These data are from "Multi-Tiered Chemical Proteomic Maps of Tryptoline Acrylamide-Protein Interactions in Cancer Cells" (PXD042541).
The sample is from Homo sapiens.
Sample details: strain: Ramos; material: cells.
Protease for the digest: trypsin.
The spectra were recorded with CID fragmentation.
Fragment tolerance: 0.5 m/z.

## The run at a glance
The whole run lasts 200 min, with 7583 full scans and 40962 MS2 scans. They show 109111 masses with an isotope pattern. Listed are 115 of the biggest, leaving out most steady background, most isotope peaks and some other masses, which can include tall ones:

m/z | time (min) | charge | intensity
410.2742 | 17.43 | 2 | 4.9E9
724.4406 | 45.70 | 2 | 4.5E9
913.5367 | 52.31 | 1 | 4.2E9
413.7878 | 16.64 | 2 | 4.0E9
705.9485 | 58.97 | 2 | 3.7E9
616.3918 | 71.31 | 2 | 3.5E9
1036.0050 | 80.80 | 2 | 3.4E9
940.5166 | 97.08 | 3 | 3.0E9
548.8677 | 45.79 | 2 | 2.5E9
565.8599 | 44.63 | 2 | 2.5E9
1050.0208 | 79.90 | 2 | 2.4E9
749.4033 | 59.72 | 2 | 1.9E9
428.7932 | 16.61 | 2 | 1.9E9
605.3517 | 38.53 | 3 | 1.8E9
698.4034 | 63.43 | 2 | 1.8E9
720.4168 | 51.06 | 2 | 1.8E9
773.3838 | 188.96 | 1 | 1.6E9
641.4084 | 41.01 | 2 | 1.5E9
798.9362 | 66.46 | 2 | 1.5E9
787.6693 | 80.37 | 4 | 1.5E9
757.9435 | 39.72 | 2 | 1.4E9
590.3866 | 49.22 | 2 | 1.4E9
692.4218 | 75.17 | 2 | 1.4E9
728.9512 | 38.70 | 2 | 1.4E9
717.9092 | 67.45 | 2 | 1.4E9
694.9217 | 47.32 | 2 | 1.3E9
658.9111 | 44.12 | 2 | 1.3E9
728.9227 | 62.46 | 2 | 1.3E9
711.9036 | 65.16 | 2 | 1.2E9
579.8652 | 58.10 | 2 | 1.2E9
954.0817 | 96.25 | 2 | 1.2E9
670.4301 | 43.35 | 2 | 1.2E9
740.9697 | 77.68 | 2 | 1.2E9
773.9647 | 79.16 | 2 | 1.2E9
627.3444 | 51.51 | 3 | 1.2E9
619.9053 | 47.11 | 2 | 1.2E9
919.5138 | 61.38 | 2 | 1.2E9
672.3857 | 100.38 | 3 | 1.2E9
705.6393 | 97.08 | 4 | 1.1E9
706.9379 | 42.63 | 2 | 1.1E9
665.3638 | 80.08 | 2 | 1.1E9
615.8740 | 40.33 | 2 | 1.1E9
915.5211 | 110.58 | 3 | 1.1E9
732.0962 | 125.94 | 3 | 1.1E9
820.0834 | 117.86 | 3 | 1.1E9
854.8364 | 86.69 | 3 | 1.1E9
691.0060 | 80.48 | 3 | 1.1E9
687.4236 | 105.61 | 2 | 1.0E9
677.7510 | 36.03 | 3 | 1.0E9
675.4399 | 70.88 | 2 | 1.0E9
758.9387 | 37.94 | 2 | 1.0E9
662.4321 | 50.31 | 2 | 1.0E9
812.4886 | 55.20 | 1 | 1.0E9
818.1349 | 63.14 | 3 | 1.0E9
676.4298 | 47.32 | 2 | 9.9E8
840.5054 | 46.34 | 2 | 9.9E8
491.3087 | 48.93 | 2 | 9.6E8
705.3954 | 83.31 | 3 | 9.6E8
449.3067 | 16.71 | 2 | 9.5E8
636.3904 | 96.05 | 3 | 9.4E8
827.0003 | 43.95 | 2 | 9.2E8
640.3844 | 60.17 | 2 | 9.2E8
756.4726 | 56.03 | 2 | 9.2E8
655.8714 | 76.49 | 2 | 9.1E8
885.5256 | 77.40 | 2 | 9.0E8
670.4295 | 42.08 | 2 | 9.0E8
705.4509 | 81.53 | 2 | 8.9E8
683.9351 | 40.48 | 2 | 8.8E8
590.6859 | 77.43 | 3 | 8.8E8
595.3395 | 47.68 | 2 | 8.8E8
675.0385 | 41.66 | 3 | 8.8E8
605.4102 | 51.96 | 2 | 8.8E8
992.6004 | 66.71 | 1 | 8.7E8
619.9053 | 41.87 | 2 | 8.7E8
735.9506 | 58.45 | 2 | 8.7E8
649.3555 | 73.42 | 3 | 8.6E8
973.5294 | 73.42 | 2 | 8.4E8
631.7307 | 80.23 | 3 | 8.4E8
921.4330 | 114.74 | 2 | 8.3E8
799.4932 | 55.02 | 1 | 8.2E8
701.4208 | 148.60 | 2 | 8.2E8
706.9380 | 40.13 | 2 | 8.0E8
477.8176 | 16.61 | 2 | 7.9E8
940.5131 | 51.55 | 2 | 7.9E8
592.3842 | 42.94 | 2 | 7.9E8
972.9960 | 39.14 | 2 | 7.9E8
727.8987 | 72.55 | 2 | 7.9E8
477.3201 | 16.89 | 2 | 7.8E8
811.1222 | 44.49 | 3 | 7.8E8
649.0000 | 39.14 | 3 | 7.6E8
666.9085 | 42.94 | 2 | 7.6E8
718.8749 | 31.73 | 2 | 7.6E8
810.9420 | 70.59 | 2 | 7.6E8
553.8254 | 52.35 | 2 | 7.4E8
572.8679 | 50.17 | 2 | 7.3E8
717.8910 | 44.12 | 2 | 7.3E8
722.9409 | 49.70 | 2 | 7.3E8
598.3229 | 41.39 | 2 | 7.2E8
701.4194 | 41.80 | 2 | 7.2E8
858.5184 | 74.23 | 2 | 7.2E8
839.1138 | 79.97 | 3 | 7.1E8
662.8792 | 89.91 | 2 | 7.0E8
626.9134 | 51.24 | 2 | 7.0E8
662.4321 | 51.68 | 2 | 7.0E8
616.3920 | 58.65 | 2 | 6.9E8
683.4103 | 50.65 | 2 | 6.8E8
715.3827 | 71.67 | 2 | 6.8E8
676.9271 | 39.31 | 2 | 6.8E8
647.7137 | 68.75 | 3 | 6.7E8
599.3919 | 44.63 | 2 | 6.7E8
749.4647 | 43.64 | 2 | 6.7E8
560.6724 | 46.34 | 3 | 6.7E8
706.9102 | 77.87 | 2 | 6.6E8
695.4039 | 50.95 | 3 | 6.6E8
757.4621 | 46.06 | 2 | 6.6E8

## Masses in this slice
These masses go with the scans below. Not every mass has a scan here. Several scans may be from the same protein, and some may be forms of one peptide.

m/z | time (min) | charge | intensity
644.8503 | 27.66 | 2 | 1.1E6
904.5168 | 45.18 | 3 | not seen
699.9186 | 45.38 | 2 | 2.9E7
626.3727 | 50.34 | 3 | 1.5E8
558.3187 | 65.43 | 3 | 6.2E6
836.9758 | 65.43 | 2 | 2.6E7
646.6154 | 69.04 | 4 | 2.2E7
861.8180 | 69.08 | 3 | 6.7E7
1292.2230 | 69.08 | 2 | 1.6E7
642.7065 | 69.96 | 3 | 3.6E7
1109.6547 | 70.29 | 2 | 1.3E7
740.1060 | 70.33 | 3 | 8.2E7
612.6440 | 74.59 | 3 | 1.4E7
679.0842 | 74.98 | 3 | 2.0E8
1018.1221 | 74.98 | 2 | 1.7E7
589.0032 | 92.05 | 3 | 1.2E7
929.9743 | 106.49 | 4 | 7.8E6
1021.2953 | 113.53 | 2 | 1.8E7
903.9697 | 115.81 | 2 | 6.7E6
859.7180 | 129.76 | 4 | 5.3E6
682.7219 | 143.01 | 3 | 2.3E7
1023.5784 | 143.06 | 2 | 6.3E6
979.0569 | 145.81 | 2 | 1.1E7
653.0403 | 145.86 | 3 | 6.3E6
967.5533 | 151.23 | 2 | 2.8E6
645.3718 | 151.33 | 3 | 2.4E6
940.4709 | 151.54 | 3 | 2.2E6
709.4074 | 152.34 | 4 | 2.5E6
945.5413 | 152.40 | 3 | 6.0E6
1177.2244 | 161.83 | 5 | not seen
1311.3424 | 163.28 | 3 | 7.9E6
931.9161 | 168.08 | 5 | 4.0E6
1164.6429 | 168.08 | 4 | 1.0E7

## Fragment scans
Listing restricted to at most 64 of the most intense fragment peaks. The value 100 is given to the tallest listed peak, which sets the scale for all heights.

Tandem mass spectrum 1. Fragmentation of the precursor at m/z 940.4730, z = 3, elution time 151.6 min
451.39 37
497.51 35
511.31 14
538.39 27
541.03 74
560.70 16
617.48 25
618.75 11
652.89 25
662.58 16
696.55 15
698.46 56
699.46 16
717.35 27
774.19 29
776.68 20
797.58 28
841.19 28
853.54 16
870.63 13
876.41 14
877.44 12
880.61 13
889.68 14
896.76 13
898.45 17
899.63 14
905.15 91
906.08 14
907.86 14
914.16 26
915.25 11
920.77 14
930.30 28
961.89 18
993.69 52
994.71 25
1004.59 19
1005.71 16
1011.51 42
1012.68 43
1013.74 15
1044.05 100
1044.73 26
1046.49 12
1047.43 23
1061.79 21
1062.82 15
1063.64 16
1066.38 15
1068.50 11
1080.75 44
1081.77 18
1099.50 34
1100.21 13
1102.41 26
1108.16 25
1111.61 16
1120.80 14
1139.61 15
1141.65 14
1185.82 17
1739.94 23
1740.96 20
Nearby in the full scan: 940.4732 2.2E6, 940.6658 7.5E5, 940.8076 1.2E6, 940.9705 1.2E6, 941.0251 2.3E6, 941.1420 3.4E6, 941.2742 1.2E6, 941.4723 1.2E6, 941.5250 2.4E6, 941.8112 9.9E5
Explained peaks: 451.39: y1 +K[TMTpro], 538.39: y2 +S, 698.46: y3 +C[Carbamidomethyl], 797.58: y4 +V, 993.69: y6 +PV, 497.51: y6^2, 1080.75: y7 +S, 541.03: y7^2, 662.58: y10^2 +SGV, 776.68: y12^2 +DL, 841.19: y13^2 +E, 876.41: y14^2 +A, 905.15: y15^2 +G, 961.89: y16^2 +L, 1046.49: y18^2 +GL, 898.45: b8, 1011.51: b9 +L, 1068.50: b10 +G, 1139.61: b11 +A, 1739.94: b17, 870.63: b17^2, 914.16: b18^2 +S, 1061.79: b21^2 +PVV, 1141.65: b22^2 +C[Carbamidomethyl], 1063.64: y7-NH3, 699.46: y3+i, 994.71: y6+i, 1081.77: y7+i, 1740.96: b17+i
Peptide matches:
#1 SC[Carbamidomethyl]FGFEGLLGAEDLSGVSPVVC[Carbamidomethyl]SK[TMTpro]: high

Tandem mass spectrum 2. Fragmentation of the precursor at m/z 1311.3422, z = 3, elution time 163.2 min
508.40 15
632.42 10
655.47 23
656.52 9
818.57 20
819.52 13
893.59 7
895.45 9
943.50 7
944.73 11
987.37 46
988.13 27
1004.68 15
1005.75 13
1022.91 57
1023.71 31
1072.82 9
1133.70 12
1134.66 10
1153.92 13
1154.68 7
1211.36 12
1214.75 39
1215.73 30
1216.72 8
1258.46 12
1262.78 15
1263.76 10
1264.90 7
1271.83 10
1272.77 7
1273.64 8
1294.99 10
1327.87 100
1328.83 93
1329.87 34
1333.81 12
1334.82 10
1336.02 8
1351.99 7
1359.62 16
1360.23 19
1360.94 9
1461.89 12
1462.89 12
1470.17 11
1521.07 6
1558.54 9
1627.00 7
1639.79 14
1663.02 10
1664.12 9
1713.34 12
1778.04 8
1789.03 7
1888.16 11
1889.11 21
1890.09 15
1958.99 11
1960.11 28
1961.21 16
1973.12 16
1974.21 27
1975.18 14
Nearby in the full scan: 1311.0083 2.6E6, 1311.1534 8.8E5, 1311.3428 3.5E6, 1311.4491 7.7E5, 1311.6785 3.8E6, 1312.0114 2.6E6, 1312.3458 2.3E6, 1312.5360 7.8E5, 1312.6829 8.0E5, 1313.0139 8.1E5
Explained peaks: 508.40: y2 +GK[TMTpro], 655.47: y3 +F, 818.57: y4 +Y, 1004.68: y5 +W, 1133.70: y6 +E, 1262.78: y7 +E, 1333.81: y8 +A, 1462.89: y9 +Q[Deamidated], 1663.02: y11 +SI, 1778.04: y12 +D, 1974.21: y14 +PV, 987.37: y14^2, 1022.91: y15^2 +A, 1072.82: y16^2 +V, 1211.36: y18^2 +NY, 1359.62: y21^2 +IPS, 1470.17: y23^2 +GY, 893.59: b6, 1214.75: b9 +TGY, 1327.87: b10 +I, 1789.03: b14, 1888.16: b15 +V, 944.73: b15^2, 1958.99: b16 +A, 656.52: y3+i, 819.52: y4+i, 1134.66: y6+i, 1215.73: b9+i, 1263.76: y7+i, 1328.83: b10+i, 1334.82: y8+i, 1975.18: y14+i
Peptide matches:
#1 [TMTpro]-SLTTGETGYIPSNYVAPVDSIQ[Deamidated]AEEWYFGK[TMTpro]: medium
#2 [TMTpro]-SLTTGETGYIPSNYVAPVDSIQAEEWYFGK[TMTpro] as its M+1 isotope: very low
#3 [TMTpro]-SLTTGETGYIPSN[Deamidated]YVAPVDSIQAEEWYFGK[TMTpro]: very low

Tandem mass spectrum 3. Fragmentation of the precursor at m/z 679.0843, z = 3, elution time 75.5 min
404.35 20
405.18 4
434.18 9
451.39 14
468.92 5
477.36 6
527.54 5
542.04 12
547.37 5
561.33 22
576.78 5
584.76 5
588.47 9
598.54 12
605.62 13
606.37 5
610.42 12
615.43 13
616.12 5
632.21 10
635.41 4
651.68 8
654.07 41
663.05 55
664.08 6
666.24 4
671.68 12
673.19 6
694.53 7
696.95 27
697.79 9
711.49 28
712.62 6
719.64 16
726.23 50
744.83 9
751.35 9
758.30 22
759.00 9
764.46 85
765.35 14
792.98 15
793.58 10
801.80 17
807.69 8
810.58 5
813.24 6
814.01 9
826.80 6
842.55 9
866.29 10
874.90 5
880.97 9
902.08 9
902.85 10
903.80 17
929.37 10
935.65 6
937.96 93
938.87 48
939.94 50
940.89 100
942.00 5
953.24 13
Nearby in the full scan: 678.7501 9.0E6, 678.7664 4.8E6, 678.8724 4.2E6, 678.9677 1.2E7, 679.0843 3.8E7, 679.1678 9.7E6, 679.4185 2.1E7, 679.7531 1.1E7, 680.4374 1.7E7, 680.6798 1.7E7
Explained peaks: 451.39: y1 +K[TMTpro], 598.54: y2 +F, 711.49: y3 +L, 801.80: y8^2, 434.18: b1 +[TMTpro]-E, 547.37: b2 +L, 605.62: b5^2 +TK[TMTpro]E, 663.05: b6^2 +D, 719.64: b7^2 +L, 654.07: b6-H2O^2, 712.62: y3+i
Peptide matches:
#1 [TMTpro]-ELTK[TMTpro]EDLFK[TMTpro]: high

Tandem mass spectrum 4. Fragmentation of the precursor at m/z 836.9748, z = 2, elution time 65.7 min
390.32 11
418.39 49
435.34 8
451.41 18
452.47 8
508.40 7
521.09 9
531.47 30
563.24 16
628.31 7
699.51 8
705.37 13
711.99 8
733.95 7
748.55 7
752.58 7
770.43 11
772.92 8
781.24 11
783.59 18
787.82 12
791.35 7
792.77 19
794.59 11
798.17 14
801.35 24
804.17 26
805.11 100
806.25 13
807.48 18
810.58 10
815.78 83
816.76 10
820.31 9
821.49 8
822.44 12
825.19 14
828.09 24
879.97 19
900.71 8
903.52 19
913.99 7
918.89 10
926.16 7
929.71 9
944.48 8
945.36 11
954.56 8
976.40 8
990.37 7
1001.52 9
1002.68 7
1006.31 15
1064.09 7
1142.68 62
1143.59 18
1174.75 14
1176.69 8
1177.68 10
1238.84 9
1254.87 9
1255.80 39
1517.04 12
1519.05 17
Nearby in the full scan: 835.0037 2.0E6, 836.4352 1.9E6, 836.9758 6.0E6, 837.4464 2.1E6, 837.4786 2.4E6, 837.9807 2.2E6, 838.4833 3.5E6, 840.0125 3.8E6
Explained peaks: 435.34: y3 +PYR, 903.52: y9, 1142.68: y12 +PAA, 1255.80: y13 +L, 628.31: y13^2, 418.39: b1 +[TMTpro]-L, 531.47: b2 +L, 699.51: b4 +PA, 1238.84: b11, 752.58: b5-H2O, 390.32: a1, 828.09: p-H2O^2, 1143.59: y12+i
Peptide matches:
#1 [TMTpro]-LLPAAGPAGGEPYR: fairly high

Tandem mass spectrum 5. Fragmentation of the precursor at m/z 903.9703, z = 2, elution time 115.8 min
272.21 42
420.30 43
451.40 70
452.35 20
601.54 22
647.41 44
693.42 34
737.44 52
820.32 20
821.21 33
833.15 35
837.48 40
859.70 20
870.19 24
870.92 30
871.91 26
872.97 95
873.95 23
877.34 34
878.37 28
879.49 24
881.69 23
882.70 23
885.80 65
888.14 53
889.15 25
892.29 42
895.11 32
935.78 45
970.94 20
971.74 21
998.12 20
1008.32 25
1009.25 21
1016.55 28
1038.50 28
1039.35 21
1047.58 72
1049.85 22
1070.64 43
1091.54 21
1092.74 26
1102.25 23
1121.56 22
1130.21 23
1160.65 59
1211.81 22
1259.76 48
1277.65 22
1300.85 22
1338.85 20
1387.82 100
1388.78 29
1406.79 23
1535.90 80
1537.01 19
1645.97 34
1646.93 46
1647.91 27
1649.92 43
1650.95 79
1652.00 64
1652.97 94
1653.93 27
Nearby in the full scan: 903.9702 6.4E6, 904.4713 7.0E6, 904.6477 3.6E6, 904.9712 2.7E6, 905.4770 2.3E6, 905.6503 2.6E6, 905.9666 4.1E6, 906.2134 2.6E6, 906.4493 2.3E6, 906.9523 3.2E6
Explained peaks: 272.21: y2 +PR, 647.41: y5 +VFE, 1070.64: y8 +YFI, 1300.85: y10 +TE, 1387.82: y11 +S, 420.30: b1 +[TMTpro]-D, 737.44: b4 +STE, 1047.58: b6 +YF, 1160.65: b7 +I, 1259.76: b8 +V, 1406.79: b9 +F, 1535.90: b10 +E, 895.11: p-H2O^2, 1537.01: b10+i
Peptide matches:
#1 [TMTpro]-DSTEYFIVFEPR: high

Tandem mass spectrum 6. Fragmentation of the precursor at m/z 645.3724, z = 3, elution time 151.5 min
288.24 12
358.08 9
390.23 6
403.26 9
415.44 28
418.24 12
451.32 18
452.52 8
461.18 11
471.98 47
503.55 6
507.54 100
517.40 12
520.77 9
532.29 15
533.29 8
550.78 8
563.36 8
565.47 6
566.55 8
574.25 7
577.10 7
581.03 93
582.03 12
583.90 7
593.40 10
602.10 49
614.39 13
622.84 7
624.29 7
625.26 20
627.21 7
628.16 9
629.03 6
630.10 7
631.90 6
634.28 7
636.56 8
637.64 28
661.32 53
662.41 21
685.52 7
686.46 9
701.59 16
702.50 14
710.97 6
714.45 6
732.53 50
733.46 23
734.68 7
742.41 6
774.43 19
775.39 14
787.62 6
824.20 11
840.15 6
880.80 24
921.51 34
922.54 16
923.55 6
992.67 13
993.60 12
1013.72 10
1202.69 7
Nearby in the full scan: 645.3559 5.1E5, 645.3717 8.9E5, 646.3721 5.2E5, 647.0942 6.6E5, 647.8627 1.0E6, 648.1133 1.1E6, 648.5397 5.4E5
Explained peaks: 288.24: y2 +IR, 403.26: y3 +D, 532.29: y4 +E, 661.32: y5 +E, 774.43: y6 +L, 921.51: y7 +F, 461.18: y7^2, 992.67: y8 +A, 1202.69: y10 +PL, 602.10: y10^2, 418.24: b1 +[TMTpro]-I, 517.40: b2 +V, 732.53: b4 +SQ, 415.44: b5^2 +P, 471.98: b6^2 +L, 1013.72: b7 +A, 507.54: b7^2, 581.03: b8^2 +F, 637.64: b9^2 +L, 824.20: b12^2 +EED, 880.80: b13^2 +I, 714.45: b4-H2O, 662.41: y5+i, 733.46: b4+i, 922.54: y7+i
Peptide matches:
#1 [TMTpro]-IVSQPLAFLEEDIR: high

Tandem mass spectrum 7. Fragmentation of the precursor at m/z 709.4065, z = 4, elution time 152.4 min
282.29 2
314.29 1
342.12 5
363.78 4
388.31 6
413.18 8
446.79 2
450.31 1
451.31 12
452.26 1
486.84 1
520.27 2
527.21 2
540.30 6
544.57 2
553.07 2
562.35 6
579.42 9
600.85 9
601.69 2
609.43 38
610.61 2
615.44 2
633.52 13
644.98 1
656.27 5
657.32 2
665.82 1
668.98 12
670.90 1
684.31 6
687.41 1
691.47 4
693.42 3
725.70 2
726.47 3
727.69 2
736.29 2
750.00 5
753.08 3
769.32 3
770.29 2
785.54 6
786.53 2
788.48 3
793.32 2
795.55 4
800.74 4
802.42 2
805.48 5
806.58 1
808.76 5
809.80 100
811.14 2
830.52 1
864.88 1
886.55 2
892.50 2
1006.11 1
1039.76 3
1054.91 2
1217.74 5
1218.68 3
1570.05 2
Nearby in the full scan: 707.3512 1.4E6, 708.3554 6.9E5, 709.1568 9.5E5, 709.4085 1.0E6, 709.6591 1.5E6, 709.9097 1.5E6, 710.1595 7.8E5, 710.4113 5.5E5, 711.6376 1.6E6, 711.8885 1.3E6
Explained peaks: 451.31: y1 +K[TMTpro], 579.42: y2 +Q, 726.47: y3 +F, 363.78: y3^2, 633.52: y8^2, 668.98: y9^2 +A, 809.80: y12^2 +PAI, 342.12: b3 +[Acetyl]-ADL, 413.18: b4 +A, 527.21: b5 +N, 656.27: b6 +E, 1217.74: b8 +EK[TMTpro], 609.43: b8^2, 693.42: b10^2 +PA, 750.00: b11^2 +I, 785.54: b12^2 +A, 562.35: y2-NH3, 452.26: y1+i, 657.32: b6+i, 1218.68: b8+i
Peptide matches:
#1 [Acetyl]-ADLANEEK[TMTpro]PAIAPPVFVFQK[TMTpro]: high

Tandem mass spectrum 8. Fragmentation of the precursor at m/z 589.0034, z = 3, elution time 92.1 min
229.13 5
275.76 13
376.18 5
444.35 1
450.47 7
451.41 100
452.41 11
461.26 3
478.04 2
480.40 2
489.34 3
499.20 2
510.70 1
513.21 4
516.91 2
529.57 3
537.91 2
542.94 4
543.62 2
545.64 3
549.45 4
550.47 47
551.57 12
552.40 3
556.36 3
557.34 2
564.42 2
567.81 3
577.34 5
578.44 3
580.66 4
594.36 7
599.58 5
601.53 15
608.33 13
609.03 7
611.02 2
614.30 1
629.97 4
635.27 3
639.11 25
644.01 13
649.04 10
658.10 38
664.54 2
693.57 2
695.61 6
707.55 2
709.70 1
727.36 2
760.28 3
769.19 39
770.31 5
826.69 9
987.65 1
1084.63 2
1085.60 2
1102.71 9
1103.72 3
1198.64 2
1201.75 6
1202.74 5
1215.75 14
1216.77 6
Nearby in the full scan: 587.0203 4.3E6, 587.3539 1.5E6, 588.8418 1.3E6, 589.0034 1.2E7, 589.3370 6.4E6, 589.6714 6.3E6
Explained peaks: 451.41: y1 +K[TMTpro], 550.47: y2 +V, 275.76: y2^2, 639.11: y8^2, 695.61: y9^2 +L, 769.19: y10^2 +F, 826.69: y11^2 +D, 229.13: b2 +ID, 376.18: b3 +F, 489.34: b4 +L, 1102.71: b9, 1215.75: b10 +L, 608.33: b10^2, 658.10: b11^2 +V, 649.04: b11-H2O^2, 452.41: y1+i, 551.57: y2+i, 1103.72: b9+i, 1216.77: b10+i
Peptide matches:
#1 IDFLPHYDTLVK[TMTpro]: high

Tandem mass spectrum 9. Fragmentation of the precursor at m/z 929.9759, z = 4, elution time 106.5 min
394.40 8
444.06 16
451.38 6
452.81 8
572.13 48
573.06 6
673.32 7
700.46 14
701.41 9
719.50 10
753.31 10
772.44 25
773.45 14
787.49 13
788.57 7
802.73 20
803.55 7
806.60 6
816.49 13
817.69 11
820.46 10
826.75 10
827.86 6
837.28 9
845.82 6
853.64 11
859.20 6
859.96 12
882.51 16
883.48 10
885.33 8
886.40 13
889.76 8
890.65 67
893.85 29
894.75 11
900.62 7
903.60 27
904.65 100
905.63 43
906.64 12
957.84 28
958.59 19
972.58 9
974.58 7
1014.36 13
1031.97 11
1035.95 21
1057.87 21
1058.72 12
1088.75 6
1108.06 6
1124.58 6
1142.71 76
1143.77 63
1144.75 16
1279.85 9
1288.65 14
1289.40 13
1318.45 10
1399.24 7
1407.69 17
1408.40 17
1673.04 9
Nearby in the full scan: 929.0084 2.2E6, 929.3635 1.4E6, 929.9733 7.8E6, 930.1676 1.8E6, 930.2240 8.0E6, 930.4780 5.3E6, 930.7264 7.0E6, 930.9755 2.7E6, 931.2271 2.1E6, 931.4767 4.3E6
Explained peaks: 719.50: y6, 816.49: y7 +P, 903.60: y8 +S, 974.58: y9 +A, 1142.71: y11 +PA, 572.13: y11^2, 957.84: y19^2, 1014.36: y20^2 +L, 1057.87: y21^2 +S, 904.65: b6, 1088.75: b8 +PS, 1288.65: b24^2, 787.49: b5-H2O, 1673.04: b15-H2O, 905.63: b6+i, 1143.77: y11+i
Peptide matches:
#1 [TMTpro]-ALSQTVPSSGTNGVSLPADC[Carbamidomethyl]TGAVPAASPDTAAWR: fairly high

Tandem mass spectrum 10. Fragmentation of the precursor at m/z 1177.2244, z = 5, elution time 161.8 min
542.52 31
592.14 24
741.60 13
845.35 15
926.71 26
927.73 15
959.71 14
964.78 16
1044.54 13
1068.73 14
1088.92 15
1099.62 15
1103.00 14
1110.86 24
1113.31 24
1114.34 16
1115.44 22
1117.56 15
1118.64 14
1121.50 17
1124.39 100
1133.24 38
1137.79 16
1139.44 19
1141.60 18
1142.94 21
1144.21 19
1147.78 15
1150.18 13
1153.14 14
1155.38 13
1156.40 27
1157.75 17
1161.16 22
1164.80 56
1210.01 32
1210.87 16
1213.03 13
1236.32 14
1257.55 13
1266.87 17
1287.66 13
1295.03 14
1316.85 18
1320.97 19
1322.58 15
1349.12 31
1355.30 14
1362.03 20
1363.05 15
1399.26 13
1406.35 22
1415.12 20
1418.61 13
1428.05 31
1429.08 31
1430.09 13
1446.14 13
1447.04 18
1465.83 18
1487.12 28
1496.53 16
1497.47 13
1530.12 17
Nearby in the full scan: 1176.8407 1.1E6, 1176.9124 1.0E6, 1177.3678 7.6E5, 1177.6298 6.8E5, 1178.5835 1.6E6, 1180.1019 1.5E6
Explained peaks: no ion series assigned
Peptide matches: no confident match

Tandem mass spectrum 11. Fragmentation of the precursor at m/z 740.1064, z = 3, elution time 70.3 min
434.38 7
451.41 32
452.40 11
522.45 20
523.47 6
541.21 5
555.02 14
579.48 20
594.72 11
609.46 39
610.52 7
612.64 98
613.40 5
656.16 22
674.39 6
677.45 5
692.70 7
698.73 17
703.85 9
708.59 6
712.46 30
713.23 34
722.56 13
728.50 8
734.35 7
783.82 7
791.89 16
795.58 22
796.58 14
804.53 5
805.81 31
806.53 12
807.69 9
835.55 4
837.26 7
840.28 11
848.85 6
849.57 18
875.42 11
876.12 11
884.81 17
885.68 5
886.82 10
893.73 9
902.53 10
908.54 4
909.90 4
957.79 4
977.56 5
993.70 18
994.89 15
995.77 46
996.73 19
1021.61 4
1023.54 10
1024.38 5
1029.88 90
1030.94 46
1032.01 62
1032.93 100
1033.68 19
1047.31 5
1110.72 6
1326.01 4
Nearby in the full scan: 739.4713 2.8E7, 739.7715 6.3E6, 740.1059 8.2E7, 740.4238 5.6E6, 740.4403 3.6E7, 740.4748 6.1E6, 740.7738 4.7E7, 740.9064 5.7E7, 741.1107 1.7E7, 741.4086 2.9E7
Explained peaks: 451.41: y1 +K[TMTpro], 522.45: y2 +A, 609.46: y3 +S, 795.58: y4 +W, 908.54: y5 +L, 995.77: y6 +S, 1110.72: y7 +D, 555.02: b4^2, 612.64: b5^2 +D, 656.16: b6^2 +S, 712.46: b7^2 +L, 805.81: b8^2 +W, 884.81: b10^2 +SA, 840.28: b9-H2O^2, 452.40: y1+i, 523.47: y2+i, 610.52: y3+i, 796.58: y4+i, 996.73: y6+i
Peptide matches:
#1 [TMTpro]-ELK[TMTpro]EDSLWSAK[TMTpro]: high

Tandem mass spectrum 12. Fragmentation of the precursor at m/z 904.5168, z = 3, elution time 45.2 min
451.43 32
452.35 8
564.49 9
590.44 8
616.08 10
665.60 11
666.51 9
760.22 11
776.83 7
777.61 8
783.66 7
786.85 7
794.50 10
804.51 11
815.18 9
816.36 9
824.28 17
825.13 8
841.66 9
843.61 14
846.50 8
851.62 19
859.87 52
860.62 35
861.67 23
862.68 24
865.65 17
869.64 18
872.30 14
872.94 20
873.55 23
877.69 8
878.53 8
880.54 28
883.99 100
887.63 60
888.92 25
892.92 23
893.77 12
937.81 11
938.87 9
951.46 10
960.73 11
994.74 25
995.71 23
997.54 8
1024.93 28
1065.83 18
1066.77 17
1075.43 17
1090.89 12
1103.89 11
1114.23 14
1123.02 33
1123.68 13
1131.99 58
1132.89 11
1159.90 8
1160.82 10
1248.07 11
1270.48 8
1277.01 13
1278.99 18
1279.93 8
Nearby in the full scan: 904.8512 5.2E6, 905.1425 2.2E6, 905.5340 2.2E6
Explained peaks: 451.43: y1 +K[TMTpro], 564.49: y2 +L, 665.60: y3 +T, 880.54: y5 +SQ, 937.81: y6 +G, 994.74: y7 +G, 1159.90: b8, 760.22: b12^2, 824.28: b13^2 +Q, 859.87: b14^2 +A, 862.68: y5-H2O, 815.18: b13-H2O^2, 1065.83: y8 or b19-H2O^2, 452.35: y1+i, 938.87: y6+i
Peptide matches:
#1 K[TMTpro]TAAELLQSQGSQAGGSQTLK[TMTpro]: medium

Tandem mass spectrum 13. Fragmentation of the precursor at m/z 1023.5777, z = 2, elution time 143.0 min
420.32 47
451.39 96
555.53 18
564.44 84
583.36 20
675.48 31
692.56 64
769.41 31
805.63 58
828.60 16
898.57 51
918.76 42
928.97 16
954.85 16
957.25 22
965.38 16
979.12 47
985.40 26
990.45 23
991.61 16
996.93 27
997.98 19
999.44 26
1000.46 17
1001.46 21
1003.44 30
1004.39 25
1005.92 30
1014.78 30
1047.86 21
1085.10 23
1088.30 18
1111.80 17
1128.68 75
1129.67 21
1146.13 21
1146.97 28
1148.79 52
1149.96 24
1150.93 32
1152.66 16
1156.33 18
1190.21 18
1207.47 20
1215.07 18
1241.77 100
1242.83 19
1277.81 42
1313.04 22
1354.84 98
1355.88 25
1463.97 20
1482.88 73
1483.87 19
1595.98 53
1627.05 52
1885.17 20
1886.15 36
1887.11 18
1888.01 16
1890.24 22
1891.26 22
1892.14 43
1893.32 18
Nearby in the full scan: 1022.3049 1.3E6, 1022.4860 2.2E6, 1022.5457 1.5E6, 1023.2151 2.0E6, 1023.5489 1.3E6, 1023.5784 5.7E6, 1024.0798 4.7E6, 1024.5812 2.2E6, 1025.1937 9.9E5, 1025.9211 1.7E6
Explained peaks: 451.39: y1 +K[TMTpro], 564.44: y2 +L, 692.56: y3 +Q, 805.63: y4 +L, 918.76: y5 +L, 1047.86: y6 +E, 1148.79: y7 +T, 1277.81: y8 +E, 1463.97: y9 +W, 1627.05: y10 +Y, 420.32: b1 +[TMTpro]-D, 583.36: b2 +Y, 769.41: b3 +W, 898.57: b4 +E, 999.44: b5 +T, 1128.68: b6 +E, 1241.77: b7 +L, 1354.84: b8 +L, 1482.88: b9 +Q, 1595.98: b10 +L, 555.53: a2, 1014.78: p-H2O^2, 1000.46: b5+i, 1129.67: b6+i, 1149.96: y7+i, 1242.83: b7+i, 1355.88: b8+i, 1483.87: b9+i
Peptide matches:
#1 [TMTpro]-DYWETELLQLK[TMTpro]: high

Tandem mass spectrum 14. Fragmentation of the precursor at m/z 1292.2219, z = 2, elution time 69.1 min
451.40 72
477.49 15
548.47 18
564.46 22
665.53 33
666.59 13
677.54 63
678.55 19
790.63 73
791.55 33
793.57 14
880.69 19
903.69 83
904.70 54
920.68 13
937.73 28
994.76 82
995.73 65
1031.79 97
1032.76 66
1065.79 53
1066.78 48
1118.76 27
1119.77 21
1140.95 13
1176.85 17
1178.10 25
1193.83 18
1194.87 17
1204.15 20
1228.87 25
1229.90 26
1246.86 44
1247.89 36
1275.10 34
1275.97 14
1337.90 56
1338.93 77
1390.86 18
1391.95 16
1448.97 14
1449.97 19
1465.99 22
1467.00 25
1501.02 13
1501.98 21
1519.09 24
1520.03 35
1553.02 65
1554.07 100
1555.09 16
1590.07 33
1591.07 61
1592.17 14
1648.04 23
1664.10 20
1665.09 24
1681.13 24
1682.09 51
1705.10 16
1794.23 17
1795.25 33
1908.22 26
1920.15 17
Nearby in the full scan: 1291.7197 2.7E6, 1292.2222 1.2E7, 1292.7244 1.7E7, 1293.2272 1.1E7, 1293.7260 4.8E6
Explained peaks: 451.40: y1 +K[TMTpro], 564.46: y2 +L, 665.53: y3 +T, 793.57: y4 +Q, 880.69: y5 +S, 937.73: y6 +G, 994.76: y7 +G, 1065.79: y8 +A, 1193.83: y9 +Q, 1337.90: y11 +GS, 1465.99: y12 +Q, 1553.02: y13 +S, 1681.13: y14 +Q, 1794.23: y15 +L, 477.49: b2 +[TMTpro]-TA, 548.47: b3 +A, 677.54: b4 +E, 790.63: b5 +L, 903.69: b6 +L, 1031.79: b7 +Q, 1118.76: b8 +S, 1246.86: b9 +Q, 1390.86: b11 +GS, 1519.09: b12 +Q, 1590.07: b13 +A, 920.68: y6-NH3, 1176.85: y9-NH3, 1448.97: y12-NH3, 1664.10: y14-NH3, 1228.87: b9-H2O, 1229.90: b9-NH3, 1501.02: b12-H2O, 1501.98: b12-NH3, 666.59: y3+i, 678.55: b4+i, 791.55: b5+i, 904.70: b6+i, 995.73: y7+i, 1032.76: b7+i, 1119.77: b8+i, 1247.89: b9+i, 1391.95: b11+i, 1467.00: y12+i, 1665.09: y14-NH3+i
Peptide matches:
#1 [TMTpro]-TAAELLQSQGSQAGGSQTLK[TMTpro]: high

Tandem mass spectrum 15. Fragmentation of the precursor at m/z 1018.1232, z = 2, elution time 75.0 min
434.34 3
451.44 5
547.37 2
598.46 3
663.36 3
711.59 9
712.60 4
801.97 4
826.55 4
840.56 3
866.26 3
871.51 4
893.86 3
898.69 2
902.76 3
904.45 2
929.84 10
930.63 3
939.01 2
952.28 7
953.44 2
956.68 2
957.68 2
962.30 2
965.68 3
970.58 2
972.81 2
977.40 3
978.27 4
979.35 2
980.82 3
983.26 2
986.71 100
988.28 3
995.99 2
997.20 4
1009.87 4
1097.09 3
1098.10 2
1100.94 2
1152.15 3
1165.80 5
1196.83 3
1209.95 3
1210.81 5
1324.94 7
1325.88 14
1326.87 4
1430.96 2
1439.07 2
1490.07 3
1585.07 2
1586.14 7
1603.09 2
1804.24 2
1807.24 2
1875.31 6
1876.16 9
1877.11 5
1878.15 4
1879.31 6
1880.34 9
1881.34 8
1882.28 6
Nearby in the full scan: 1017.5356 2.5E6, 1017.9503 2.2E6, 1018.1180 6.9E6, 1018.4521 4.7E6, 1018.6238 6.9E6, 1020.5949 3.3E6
The same neutral mass as scan 3, in a different charge state and at about the same time. Recurring here: that scan's b2, y1, y2 and y3.
Explained peaks: 451.44: y1 +K[TMTpro], 598.46: y2 +F, 711.59: y3 +L, 826.55: y4 +D, 547.37: b2 +[TMTpro]-EL, 1209.95: b5 +TK[TMTpro]E, 1324.94: b6 +D, 712.60: y3+i
Peptide matches:
#1 [TMTpro]-ELTK[TMTpro]EDLFK[TMTpro]: fairly high

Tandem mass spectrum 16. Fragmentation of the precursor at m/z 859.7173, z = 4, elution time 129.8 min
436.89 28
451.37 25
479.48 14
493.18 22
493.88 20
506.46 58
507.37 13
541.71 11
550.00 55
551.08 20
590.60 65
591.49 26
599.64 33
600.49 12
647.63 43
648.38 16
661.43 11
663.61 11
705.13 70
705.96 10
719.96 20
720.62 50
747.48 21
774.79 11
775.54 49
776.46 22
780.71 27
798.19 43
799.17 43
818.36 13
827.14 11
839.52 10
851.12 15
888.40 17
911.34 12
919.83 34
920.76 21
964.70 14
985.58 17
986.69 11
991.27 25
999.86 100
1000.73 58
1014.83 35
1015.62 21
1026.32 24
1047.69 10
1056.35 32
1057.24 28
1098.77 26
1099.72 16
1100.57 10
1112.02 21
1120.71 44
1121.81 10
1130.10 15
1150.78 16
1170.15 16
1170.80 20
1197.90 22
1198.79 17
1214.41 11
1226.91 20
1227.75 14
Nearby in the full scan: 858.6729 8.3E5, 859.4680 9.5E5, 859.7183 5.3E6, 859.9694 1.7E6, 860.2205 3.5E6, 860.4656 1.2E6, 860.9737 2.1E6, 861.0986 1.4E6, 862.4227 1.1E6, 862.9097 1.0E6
Explained peaks: 451.37: y1 +K[TMTpro], 506.46: y6^2, 590.60: y8^2 +PA, 647.63: y9^2 +N, 798.19: y11^2 +WD, 919.83: y13^2 +DQ, 999.86: y14^2 +C[Carbamidomethyl], 1056.35: y15^2 +L, 661.43: b3 +[TMTpro]-DLQ, 775.54: b4 +N, 985.58: b6 +PI, 1098.77: b7 +I, 1197.90: b8 +V, 1014.83: b14^2, 747.48: a4 or y16^3, 776.46: b4+i, 986.69: b6+i, 1099.72: b7+i, 1198.79: b8+i
Peptide matches:
#1 [TMTpro]-DLQNPIIVQLC[Carbamidomethyl]DQWDNPAPVQHVK[TMTpro]: high

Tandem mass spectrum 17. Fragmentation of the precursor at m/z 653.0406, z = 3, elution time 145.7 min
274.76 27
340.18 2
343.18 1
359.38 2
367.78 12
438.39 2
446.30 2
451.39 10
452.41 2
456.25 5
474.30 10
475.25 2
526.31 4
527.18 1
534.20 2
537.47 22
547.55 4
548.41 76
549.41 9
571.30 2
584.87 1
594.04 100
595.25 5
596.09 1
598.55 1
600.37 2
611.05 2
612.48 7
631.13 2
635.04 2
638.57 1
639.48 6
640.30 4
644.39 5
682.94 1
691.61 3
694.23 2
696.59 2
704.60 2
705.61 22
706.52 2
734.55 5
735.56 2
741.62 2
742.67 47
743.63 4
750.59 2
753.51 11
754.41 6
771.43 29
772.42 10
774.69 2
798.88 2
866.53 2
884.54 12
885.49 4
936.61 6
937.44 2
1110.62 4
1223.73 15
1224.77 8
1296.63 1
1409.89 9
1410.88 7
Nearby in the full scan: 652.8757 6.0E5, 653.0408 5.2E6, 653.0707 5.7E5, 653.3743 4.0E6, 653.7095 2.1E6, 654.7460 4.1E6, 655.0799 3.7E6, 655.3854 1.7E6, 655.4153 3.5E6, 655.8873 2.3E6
Explained peaks: 451.39: y1 +K[TMTpro], 548.41: y2 +P, 274.76: y2^2, 734.55: y3 +W, 367.78: y3^2, 537.47: y6^2 +PEI, 594.04: y7^2 +L, 694.23: y9^2 +SI, 742.67: y10^2 +P, 474.30: b5, 571.30: b6 +P, 771.43: b8 +SI, 884.54: b9 +L, 1110.62: b11 +PE, 1223.73: b12 +I, 612.48: b12^2, 1409.89: b13 +W, 705.61: b13^2, 456.25: b5-H2O, 696.59: b13-H2O^2, 753.51: b8-H2O or b14^2, 452.41: y1+i, 475.25: b5+i, 549.41: y2+i, 735.56: y3+i, 772.42: b8+i, 885.49: b9+i, 1224.77: b12+i, 1410.88: b13+i
Peptide matches:
#1 SGSELPSILPEIWPK[TMTpro]: high

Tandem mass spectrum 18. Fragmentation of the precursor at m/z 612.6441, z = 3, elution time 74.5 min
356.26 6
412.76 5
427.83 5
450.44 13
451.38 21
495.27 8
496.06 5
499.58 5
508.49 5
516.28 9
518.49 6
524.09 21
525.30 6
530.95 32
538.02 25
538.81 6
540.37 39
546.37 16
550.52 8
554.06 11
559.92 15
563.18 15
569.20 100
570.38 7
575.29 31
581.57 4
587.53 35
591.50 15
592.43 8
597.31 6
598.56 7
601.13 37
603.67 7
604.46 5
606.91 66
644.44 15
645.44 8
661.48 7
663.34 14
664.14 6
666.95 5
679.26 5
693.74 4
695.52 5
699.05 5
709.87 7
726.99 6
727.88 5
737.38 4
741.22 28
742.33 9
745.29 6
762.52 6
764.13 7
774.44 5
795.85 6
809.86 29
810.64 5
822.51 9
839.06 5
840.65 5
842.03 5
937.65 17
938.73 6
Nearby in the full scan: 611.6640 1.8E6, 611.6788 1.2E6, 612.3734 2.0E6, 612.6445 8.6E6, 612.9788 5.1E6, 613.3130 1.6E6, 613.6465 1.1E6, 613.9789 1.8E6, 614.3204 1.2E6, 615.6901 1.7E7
Explained peaks: 356.26: y3 +HSL, 516.28: y4 +C[Carbamidomethyl], 663.34: y5 +F, 450.44: y7^2 +HV, 546.37: b2 +[TMTpro]-QI, 822.51: b4 +FE, 937.65: b5 +D, 538.02: b6^2 +H, 587.53: b7^2 +V, 741.22: b9^2 +FC[Carbamidomethyl], 809.86: b10^2 +H, 540.37: b10^3, 569.20: b11^3 +S, 518.49: a2, 606.91: p-H2O^3, 938.73: b5+i
Peptide matches:
#1 [TMTpro]-QIFEDHVFC[Carbamidomethyl]HSL: high

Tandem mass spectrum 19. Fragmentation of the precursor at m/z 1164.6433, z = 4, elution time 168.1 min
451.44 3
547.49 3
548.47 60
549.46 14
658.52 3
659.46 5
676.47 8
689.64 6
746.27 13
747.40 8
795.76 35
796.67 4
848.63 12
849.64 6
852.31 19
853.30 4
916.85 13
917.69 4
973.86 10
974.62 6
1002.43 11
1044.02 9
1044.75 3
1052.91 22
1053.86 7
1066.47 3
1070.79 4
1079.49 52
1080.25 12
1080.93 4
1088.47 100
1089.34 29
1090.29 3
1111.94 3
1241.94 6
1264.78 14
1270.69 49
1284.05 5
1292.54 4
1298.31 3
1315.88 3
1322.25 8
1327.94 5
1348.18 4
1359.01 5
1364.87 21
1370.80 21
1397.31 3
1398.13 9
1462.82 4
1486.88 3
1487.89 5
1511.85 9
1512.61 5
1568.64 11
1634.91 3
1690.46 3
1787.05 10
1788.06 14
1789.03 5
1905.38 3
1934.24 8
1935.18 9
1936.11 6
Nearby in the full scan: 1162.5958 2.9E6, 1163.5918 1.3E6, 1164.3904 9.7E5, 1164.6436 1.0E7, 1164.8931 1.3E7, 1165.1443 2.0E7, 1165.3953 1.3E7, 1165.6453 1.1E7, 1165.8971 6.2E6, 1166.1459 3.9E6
Explained peaks: 451.44: y1 +K[TMTpro], 548.47: y2 +P, 676.47: y3 +Q, 848.63: y5 +TA, 1634.91: y12, 1264.78: b6, 689.64: b7^2 +I, 746.27: b8^2 +L, 795.76: b9^2 +V, 852.31: b10^2 +I, 916.85: b11^2 +E, 973.86: b12^2 +N, 1002.43: b13^2 +G, 1052.91: b14^2 +T, 1088.47: b15^2 +A, 1284.05: b18^2 +FPF, 1348.18: b19^2 +Q, 1397.31: b20^2 +V, 658.52: y3-H2O, 659.46: y3-NH3, 1079.49: b15-H2O^2, 549.46: y2+i, 849.64: y5+i
Peptide matches:
#1 [TMTpro]-VK[TMTpro]PDSEILVIENGTAFPFQVEVLDESDNITAQPK[TMTpro]: high

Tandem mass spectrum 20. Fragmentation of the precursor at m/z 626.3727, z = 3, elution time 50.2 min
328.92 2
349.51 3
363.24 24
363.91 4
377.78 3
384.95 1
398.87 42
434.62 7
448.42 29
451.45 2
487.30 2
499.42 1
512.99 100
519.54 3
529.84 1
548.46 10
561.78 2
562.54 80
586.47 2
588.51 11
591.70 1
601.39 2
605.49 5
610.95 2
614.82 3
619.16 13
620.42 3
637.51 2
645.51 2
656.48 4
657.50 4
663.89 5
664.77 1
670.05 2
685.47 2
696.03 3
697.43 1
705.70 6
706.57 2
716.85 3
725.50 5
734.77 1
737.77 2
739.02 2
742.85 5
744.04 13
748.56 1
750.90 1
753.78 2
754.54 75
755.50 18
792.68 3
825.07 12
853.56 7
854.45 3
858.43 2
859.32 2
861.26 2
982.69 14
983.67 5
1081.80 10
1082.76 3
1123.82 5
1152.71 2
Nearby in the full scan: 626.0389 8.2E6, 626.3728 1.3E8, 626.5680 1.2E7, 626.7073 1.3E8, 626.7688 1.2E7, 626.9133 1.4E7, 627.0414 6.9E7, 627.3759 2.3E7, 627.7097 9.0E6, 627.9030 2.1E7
Explained peaks: 754.54: y7, 377.78: y7^2, 853.56: y8 +V, 982.69: y9 +E, 1081.80: y10 +V, 1152.71: y11 +A, 645.51: y12^2 +H, 588.51: b3 +[TMTpro]-IVA, 725.50: b4 +H, 363.24: b4^2, 398.87: b5^2 +A, 448.42: b6^2 +V, 512.99: b7^2 +E, 1123.82: b8 +V, 562.54: b8^2, 610.95: b9^2 +P, 696.03: b11^2 +AV, 755.50: y7+i, 854.45: y8+i, 983.67: y9+i, 1082.76: y10+i
Peptide matches:
#1 [TMTpro]-IVAHAVEVPAVQSPR: high

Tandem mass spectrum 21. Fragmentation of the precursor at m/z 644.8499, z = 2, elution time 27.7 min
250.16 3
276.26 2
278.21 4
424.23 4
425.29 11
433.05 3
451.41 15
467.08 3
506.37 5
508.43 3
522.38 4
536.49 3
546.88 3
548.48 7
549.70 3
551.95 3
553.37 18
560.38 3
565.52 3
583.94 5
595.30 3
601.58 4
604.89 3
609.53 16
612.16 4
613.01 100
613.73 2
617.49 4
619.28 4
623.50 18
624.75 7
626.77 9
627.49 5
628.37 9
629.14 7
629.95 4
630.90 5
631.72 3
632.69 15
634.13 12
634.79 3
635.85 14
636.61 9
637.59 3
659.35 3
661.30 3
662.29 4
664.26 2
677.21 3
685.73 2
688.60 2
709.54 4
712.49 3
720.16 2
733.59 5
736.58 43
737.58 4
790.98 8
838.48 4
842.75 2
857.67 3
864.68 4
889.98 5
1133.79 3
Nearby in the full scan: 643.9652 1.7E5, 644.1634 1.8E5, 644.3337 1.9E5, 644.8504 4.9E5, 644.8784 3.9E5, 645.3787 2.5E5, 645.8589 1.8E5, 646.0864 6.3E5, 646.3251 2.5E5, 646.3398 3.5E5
Explained peaks: 451.41: y1 +K[TMTpro], 736.58: y4 +PST, 864.68: y5 +Q, 506.37: y6^2 +F, 278.21: b2 +NY, 425.29: b3 +F, 553.37: b4 +Q, 838.48: b7 +PST, 250.16: a2, 635.85: p-H2O^2, 737.58: y4+i
Peptide matches:
#1 NYFQPSTK[TMTpro]: fairly high

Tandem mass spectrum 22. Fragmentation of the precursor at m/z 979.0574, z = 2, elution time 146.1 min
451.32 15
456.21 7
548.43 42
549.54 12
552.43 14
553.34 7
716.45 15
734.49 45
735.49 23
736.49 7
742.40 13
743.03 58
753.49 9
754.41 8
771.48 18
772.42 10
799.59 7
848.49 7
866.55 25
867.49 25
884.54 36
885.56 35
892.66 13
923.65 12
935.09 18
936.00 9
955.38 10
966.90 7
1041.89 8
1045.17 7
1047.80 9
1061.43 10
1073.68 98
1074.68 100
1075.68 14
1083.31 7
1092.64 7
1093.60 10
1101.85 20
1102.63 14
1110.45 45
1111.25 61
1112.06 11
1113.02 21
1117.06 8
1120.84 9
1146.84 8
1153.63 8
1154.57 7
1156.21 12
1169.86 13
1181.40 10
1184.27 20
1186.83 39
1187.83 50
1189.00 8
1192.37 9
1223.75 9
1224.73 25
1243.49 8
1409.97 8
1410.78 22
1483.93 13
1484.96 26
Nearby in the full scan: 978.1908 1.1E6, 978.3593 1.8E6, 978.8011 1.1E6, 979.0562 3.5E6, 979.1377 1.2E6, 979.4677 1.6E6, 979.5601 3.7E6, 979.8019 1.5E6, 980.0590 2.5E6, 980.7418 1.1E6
The same neutral mass as scan 17, at another charge and at about the same time. The peaks in common include that scan's b8, b9, b12, b13, y1, y2, y3 and y10^2.
Explained peaks: 451.32: y1 +K[TMTpro], 548.43: y2 +P, 734.49: y3 +W, 1073.68: y6 +PEI, 1186.83: y7 +L, 1483.93: y10 +PSI, 742.40: y10^2, 771.48: b8, 884.54: b9 +L, 1223.75: b12 +PEI, 1409.97: b13 +W, 716.45: y3-H2O, 456.21: b5-H2O, 753.49: b8-H2O, 866.55: b9-H2O, 1092.64: b11-H2O, 549.54: y2+i, 735.49: y3+i, 772.42: b8+i
Peptide matches:
#1 SGSELPSILPEIWPK[TMTpro]: high

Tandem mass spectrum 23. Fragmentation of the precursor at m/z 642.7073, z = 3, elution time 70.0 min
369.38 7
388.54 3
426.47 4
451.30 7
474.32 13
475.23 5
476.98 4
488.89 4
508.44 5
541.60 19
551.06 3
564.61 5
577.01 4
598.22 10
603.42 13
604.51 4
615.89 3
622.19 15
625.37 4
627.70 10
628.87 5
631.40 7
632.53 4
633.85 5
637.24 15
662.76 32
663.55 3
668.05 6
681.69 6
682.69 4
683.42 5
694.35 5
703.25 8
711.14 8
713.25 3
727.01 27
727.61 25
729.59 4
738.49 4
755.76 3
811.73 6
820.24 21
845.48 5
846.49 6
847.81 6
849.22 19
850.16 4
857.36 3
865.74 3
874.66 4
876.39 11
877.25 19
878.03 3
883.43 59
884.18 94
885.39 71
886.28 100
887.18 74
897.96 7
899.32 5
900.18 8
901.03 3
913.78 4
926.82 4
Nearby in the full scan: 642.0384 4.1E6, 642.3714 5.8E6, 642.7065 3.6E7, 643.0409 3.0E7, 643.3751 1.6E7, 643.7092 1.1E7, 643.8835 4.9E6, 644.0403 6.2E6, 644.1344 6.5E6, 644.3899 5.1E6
Explained peaks: 474.32: y3 +WLR, 603.42: y4 +E, 845.48: y6 +LE, 541.60: b4^2, 598.22: b5^2 +L, 662.76: b6^2 +E, 727.01: b7^2 +E, 820.24: b8^2 +W, 876.39: b9^2 +L, 475.23: y3+i, 604.51: y4+i
Peptide matches:
#1 [TMTpro]-K[TMTpro]NTELEEWLR: high

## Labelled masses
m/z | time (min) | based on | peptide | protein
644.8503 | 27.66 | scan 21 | NYFQPSTK[TMTpro] | NBN
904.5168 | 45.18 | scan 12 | K[TMTpro]TAAELLQSQGSQAGGSQTLK[TMTpro] (uncertain) | SEPTIN6, if the peptide is right
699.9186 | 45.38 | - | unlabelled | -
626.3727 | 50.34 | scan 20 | [TMTpro]-IVAHAVEVPAVQSPR | CDCA5
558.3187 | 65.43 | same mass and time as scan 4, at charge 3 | [TMTpro]-LLPAAGPAGGEPYR | NBN
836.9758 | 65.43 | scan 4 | [TMTpro]-LLPAAGPAGGEPYR | NBN
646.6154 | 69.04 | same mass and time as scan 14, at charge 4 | [TMTpro]-TAAELLQSQGSQAGGSQTLK[TMTpro] | SEPTIN6
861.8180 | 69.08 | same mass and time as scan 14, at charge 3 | [TMTpro]-TAAELLQSQGSQAGGSQTLK[TMTpro] | SEPTIN6
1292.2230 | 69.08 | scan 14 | [TMTpro]-TAAELLQSQGSQAGGSQTLK[TMTpro] | SEPTIN6
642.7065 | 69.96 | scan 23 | [TMTpro]-K[TMTpro]NTELEEWLR | NBN
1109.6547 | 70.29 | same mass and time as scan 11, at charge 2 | [TMTpro]-ELK[TMTpro]EDSLWSAK[TMTpro] | NBN
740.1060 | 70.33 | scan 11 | [TMTpro]-ELK[TMTpro]EDSLWSAK[TMTpro] | NBN
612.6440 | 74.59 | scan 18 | [TMTpro]-QIFEDHVFC[Carbamidomethyl]HSL | CALCOCO2
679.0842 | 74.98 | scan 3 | [TMTpro]-ELTK[TMTpro]EDLFK[TMTpro] | CDCA5
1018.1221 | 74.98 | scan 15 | [TMTpro]-ELTK[TMTpro]EDLFK[TMTpro] | CDCA5
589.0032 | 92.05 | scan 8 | IDFLPHYDTLVK[TMTpro] | SMCHD1
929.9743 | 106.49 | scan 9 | [TMTpro]-ALSQTVPSSGTNGVSLPADC[Carbamidomethyl]TGAVPAASPDTAAWR | RANBP3
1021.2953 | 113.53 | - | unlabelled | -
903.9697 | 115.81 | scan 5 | [TMTpro]-DSTEYFIVFEPR | SMCHD1
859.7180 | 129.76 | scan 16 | [TMTpro]-DLQNPIIVQLC[Carbamidomethyl]DQWDNPAPVQHVK[TMTpro] | SMCHD1
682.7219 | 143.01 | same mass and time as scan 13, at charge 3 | [TMTpro]-DYWETELLQLK[TMTpro] | CALCOCO2
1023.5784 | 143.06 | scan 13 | [TMTpro]-DYWETELLQLK[TMTpro] | CALCOCO2
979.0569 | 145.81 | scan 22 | SGSELPSILPEIWPK[TMTpro] | CDCA5
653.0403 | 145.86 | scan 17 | SGSELPSILPEIWPK[TMTpro] | CDCA5
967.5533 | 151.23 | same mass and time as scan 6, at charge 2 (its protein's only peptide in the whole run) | [TMTpro]-IVSQPLAFLEEDIR | MYBL1 (rests on one peptide)
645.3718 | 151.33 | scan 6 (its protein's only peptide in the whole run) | [TMTpro]-IVSQPLAFLEEDIR | MYBL1 (rests on one peptide)
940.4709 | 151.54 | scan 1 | SC[Carbamidomethyl]FGFEGLLGAEDLSGVSPVVC[Carbamidomethyl]SK[TMTpro] | CDCA5
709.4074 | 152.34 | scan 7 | [Acetyl]-ADLANEEK[TMTpro]PAIAPPVFVFQK[TMTpro] | RANBP3
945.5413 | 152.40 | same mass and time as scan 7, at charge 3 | [Acetyl]-ADLANEEK[TMTpro]PAIAPPVFVFQK[TMTpro] | RANBP3
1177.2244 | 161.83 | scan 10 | unlabelled | -
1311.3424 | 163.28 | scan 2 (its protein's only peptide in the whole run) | [TMTpro]-SLTTGETGYIPSNYVAPVDSIQ[Deamidated]AEEWYFGK[TMTpro] (modification uncertain) | FYN (rests on one peptide)
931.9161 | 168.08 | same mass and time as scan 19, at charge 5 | [TMTpro]-VK[TMTpro]PDSEILVIENGTAFPFQVEVLDESDNITAQPK[TMTpro] | SMCHD1
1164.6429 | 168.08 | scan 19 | [TMTpro]-VK[TMTpro]PDSEILVIENGTAFPFQVEVLDESDNITAQPK[TMTpro] | SMCHD1

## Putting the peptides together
- Scans 1, 3, 15, 17, 20 and 22: 4 peptides of Sororin (CDCA5, Q96FF9). These scans cover residues 33-47, 63-77, 96-104 and 164-187 of its 252 residues.
- Scans 4, 11, 21 and 23: 4 peptides of Nibrin (NBN, O60934). These scans cover residues 4-17, 457-464, 625-635 and 715-724 of its 754 residues.
- Scans 5, 8, 16 and 19: 4 peptides of Structural maintenance of chromosomes flexible hinge domain-containing protein 1 (SMCHD1, A6NHR9). These scans cover residues 115-126, 932-965, 1276-1299 and 1585-1596 of its 2005 residues.
- Scans 7 and 9: 2 peptides of Ran-binding protein 3 (RANBP3, Q9H6Z4). These scans cover residues 2-21 and 184-218 of its 567 residues.
- Scans 13 and 18: 2 peptides of Calcium-binding and coiled-coil domain-containing protein 2 (CALCOCO2, Q13137). These scans cover residues 203-213 and 435-446 of its 446 residues.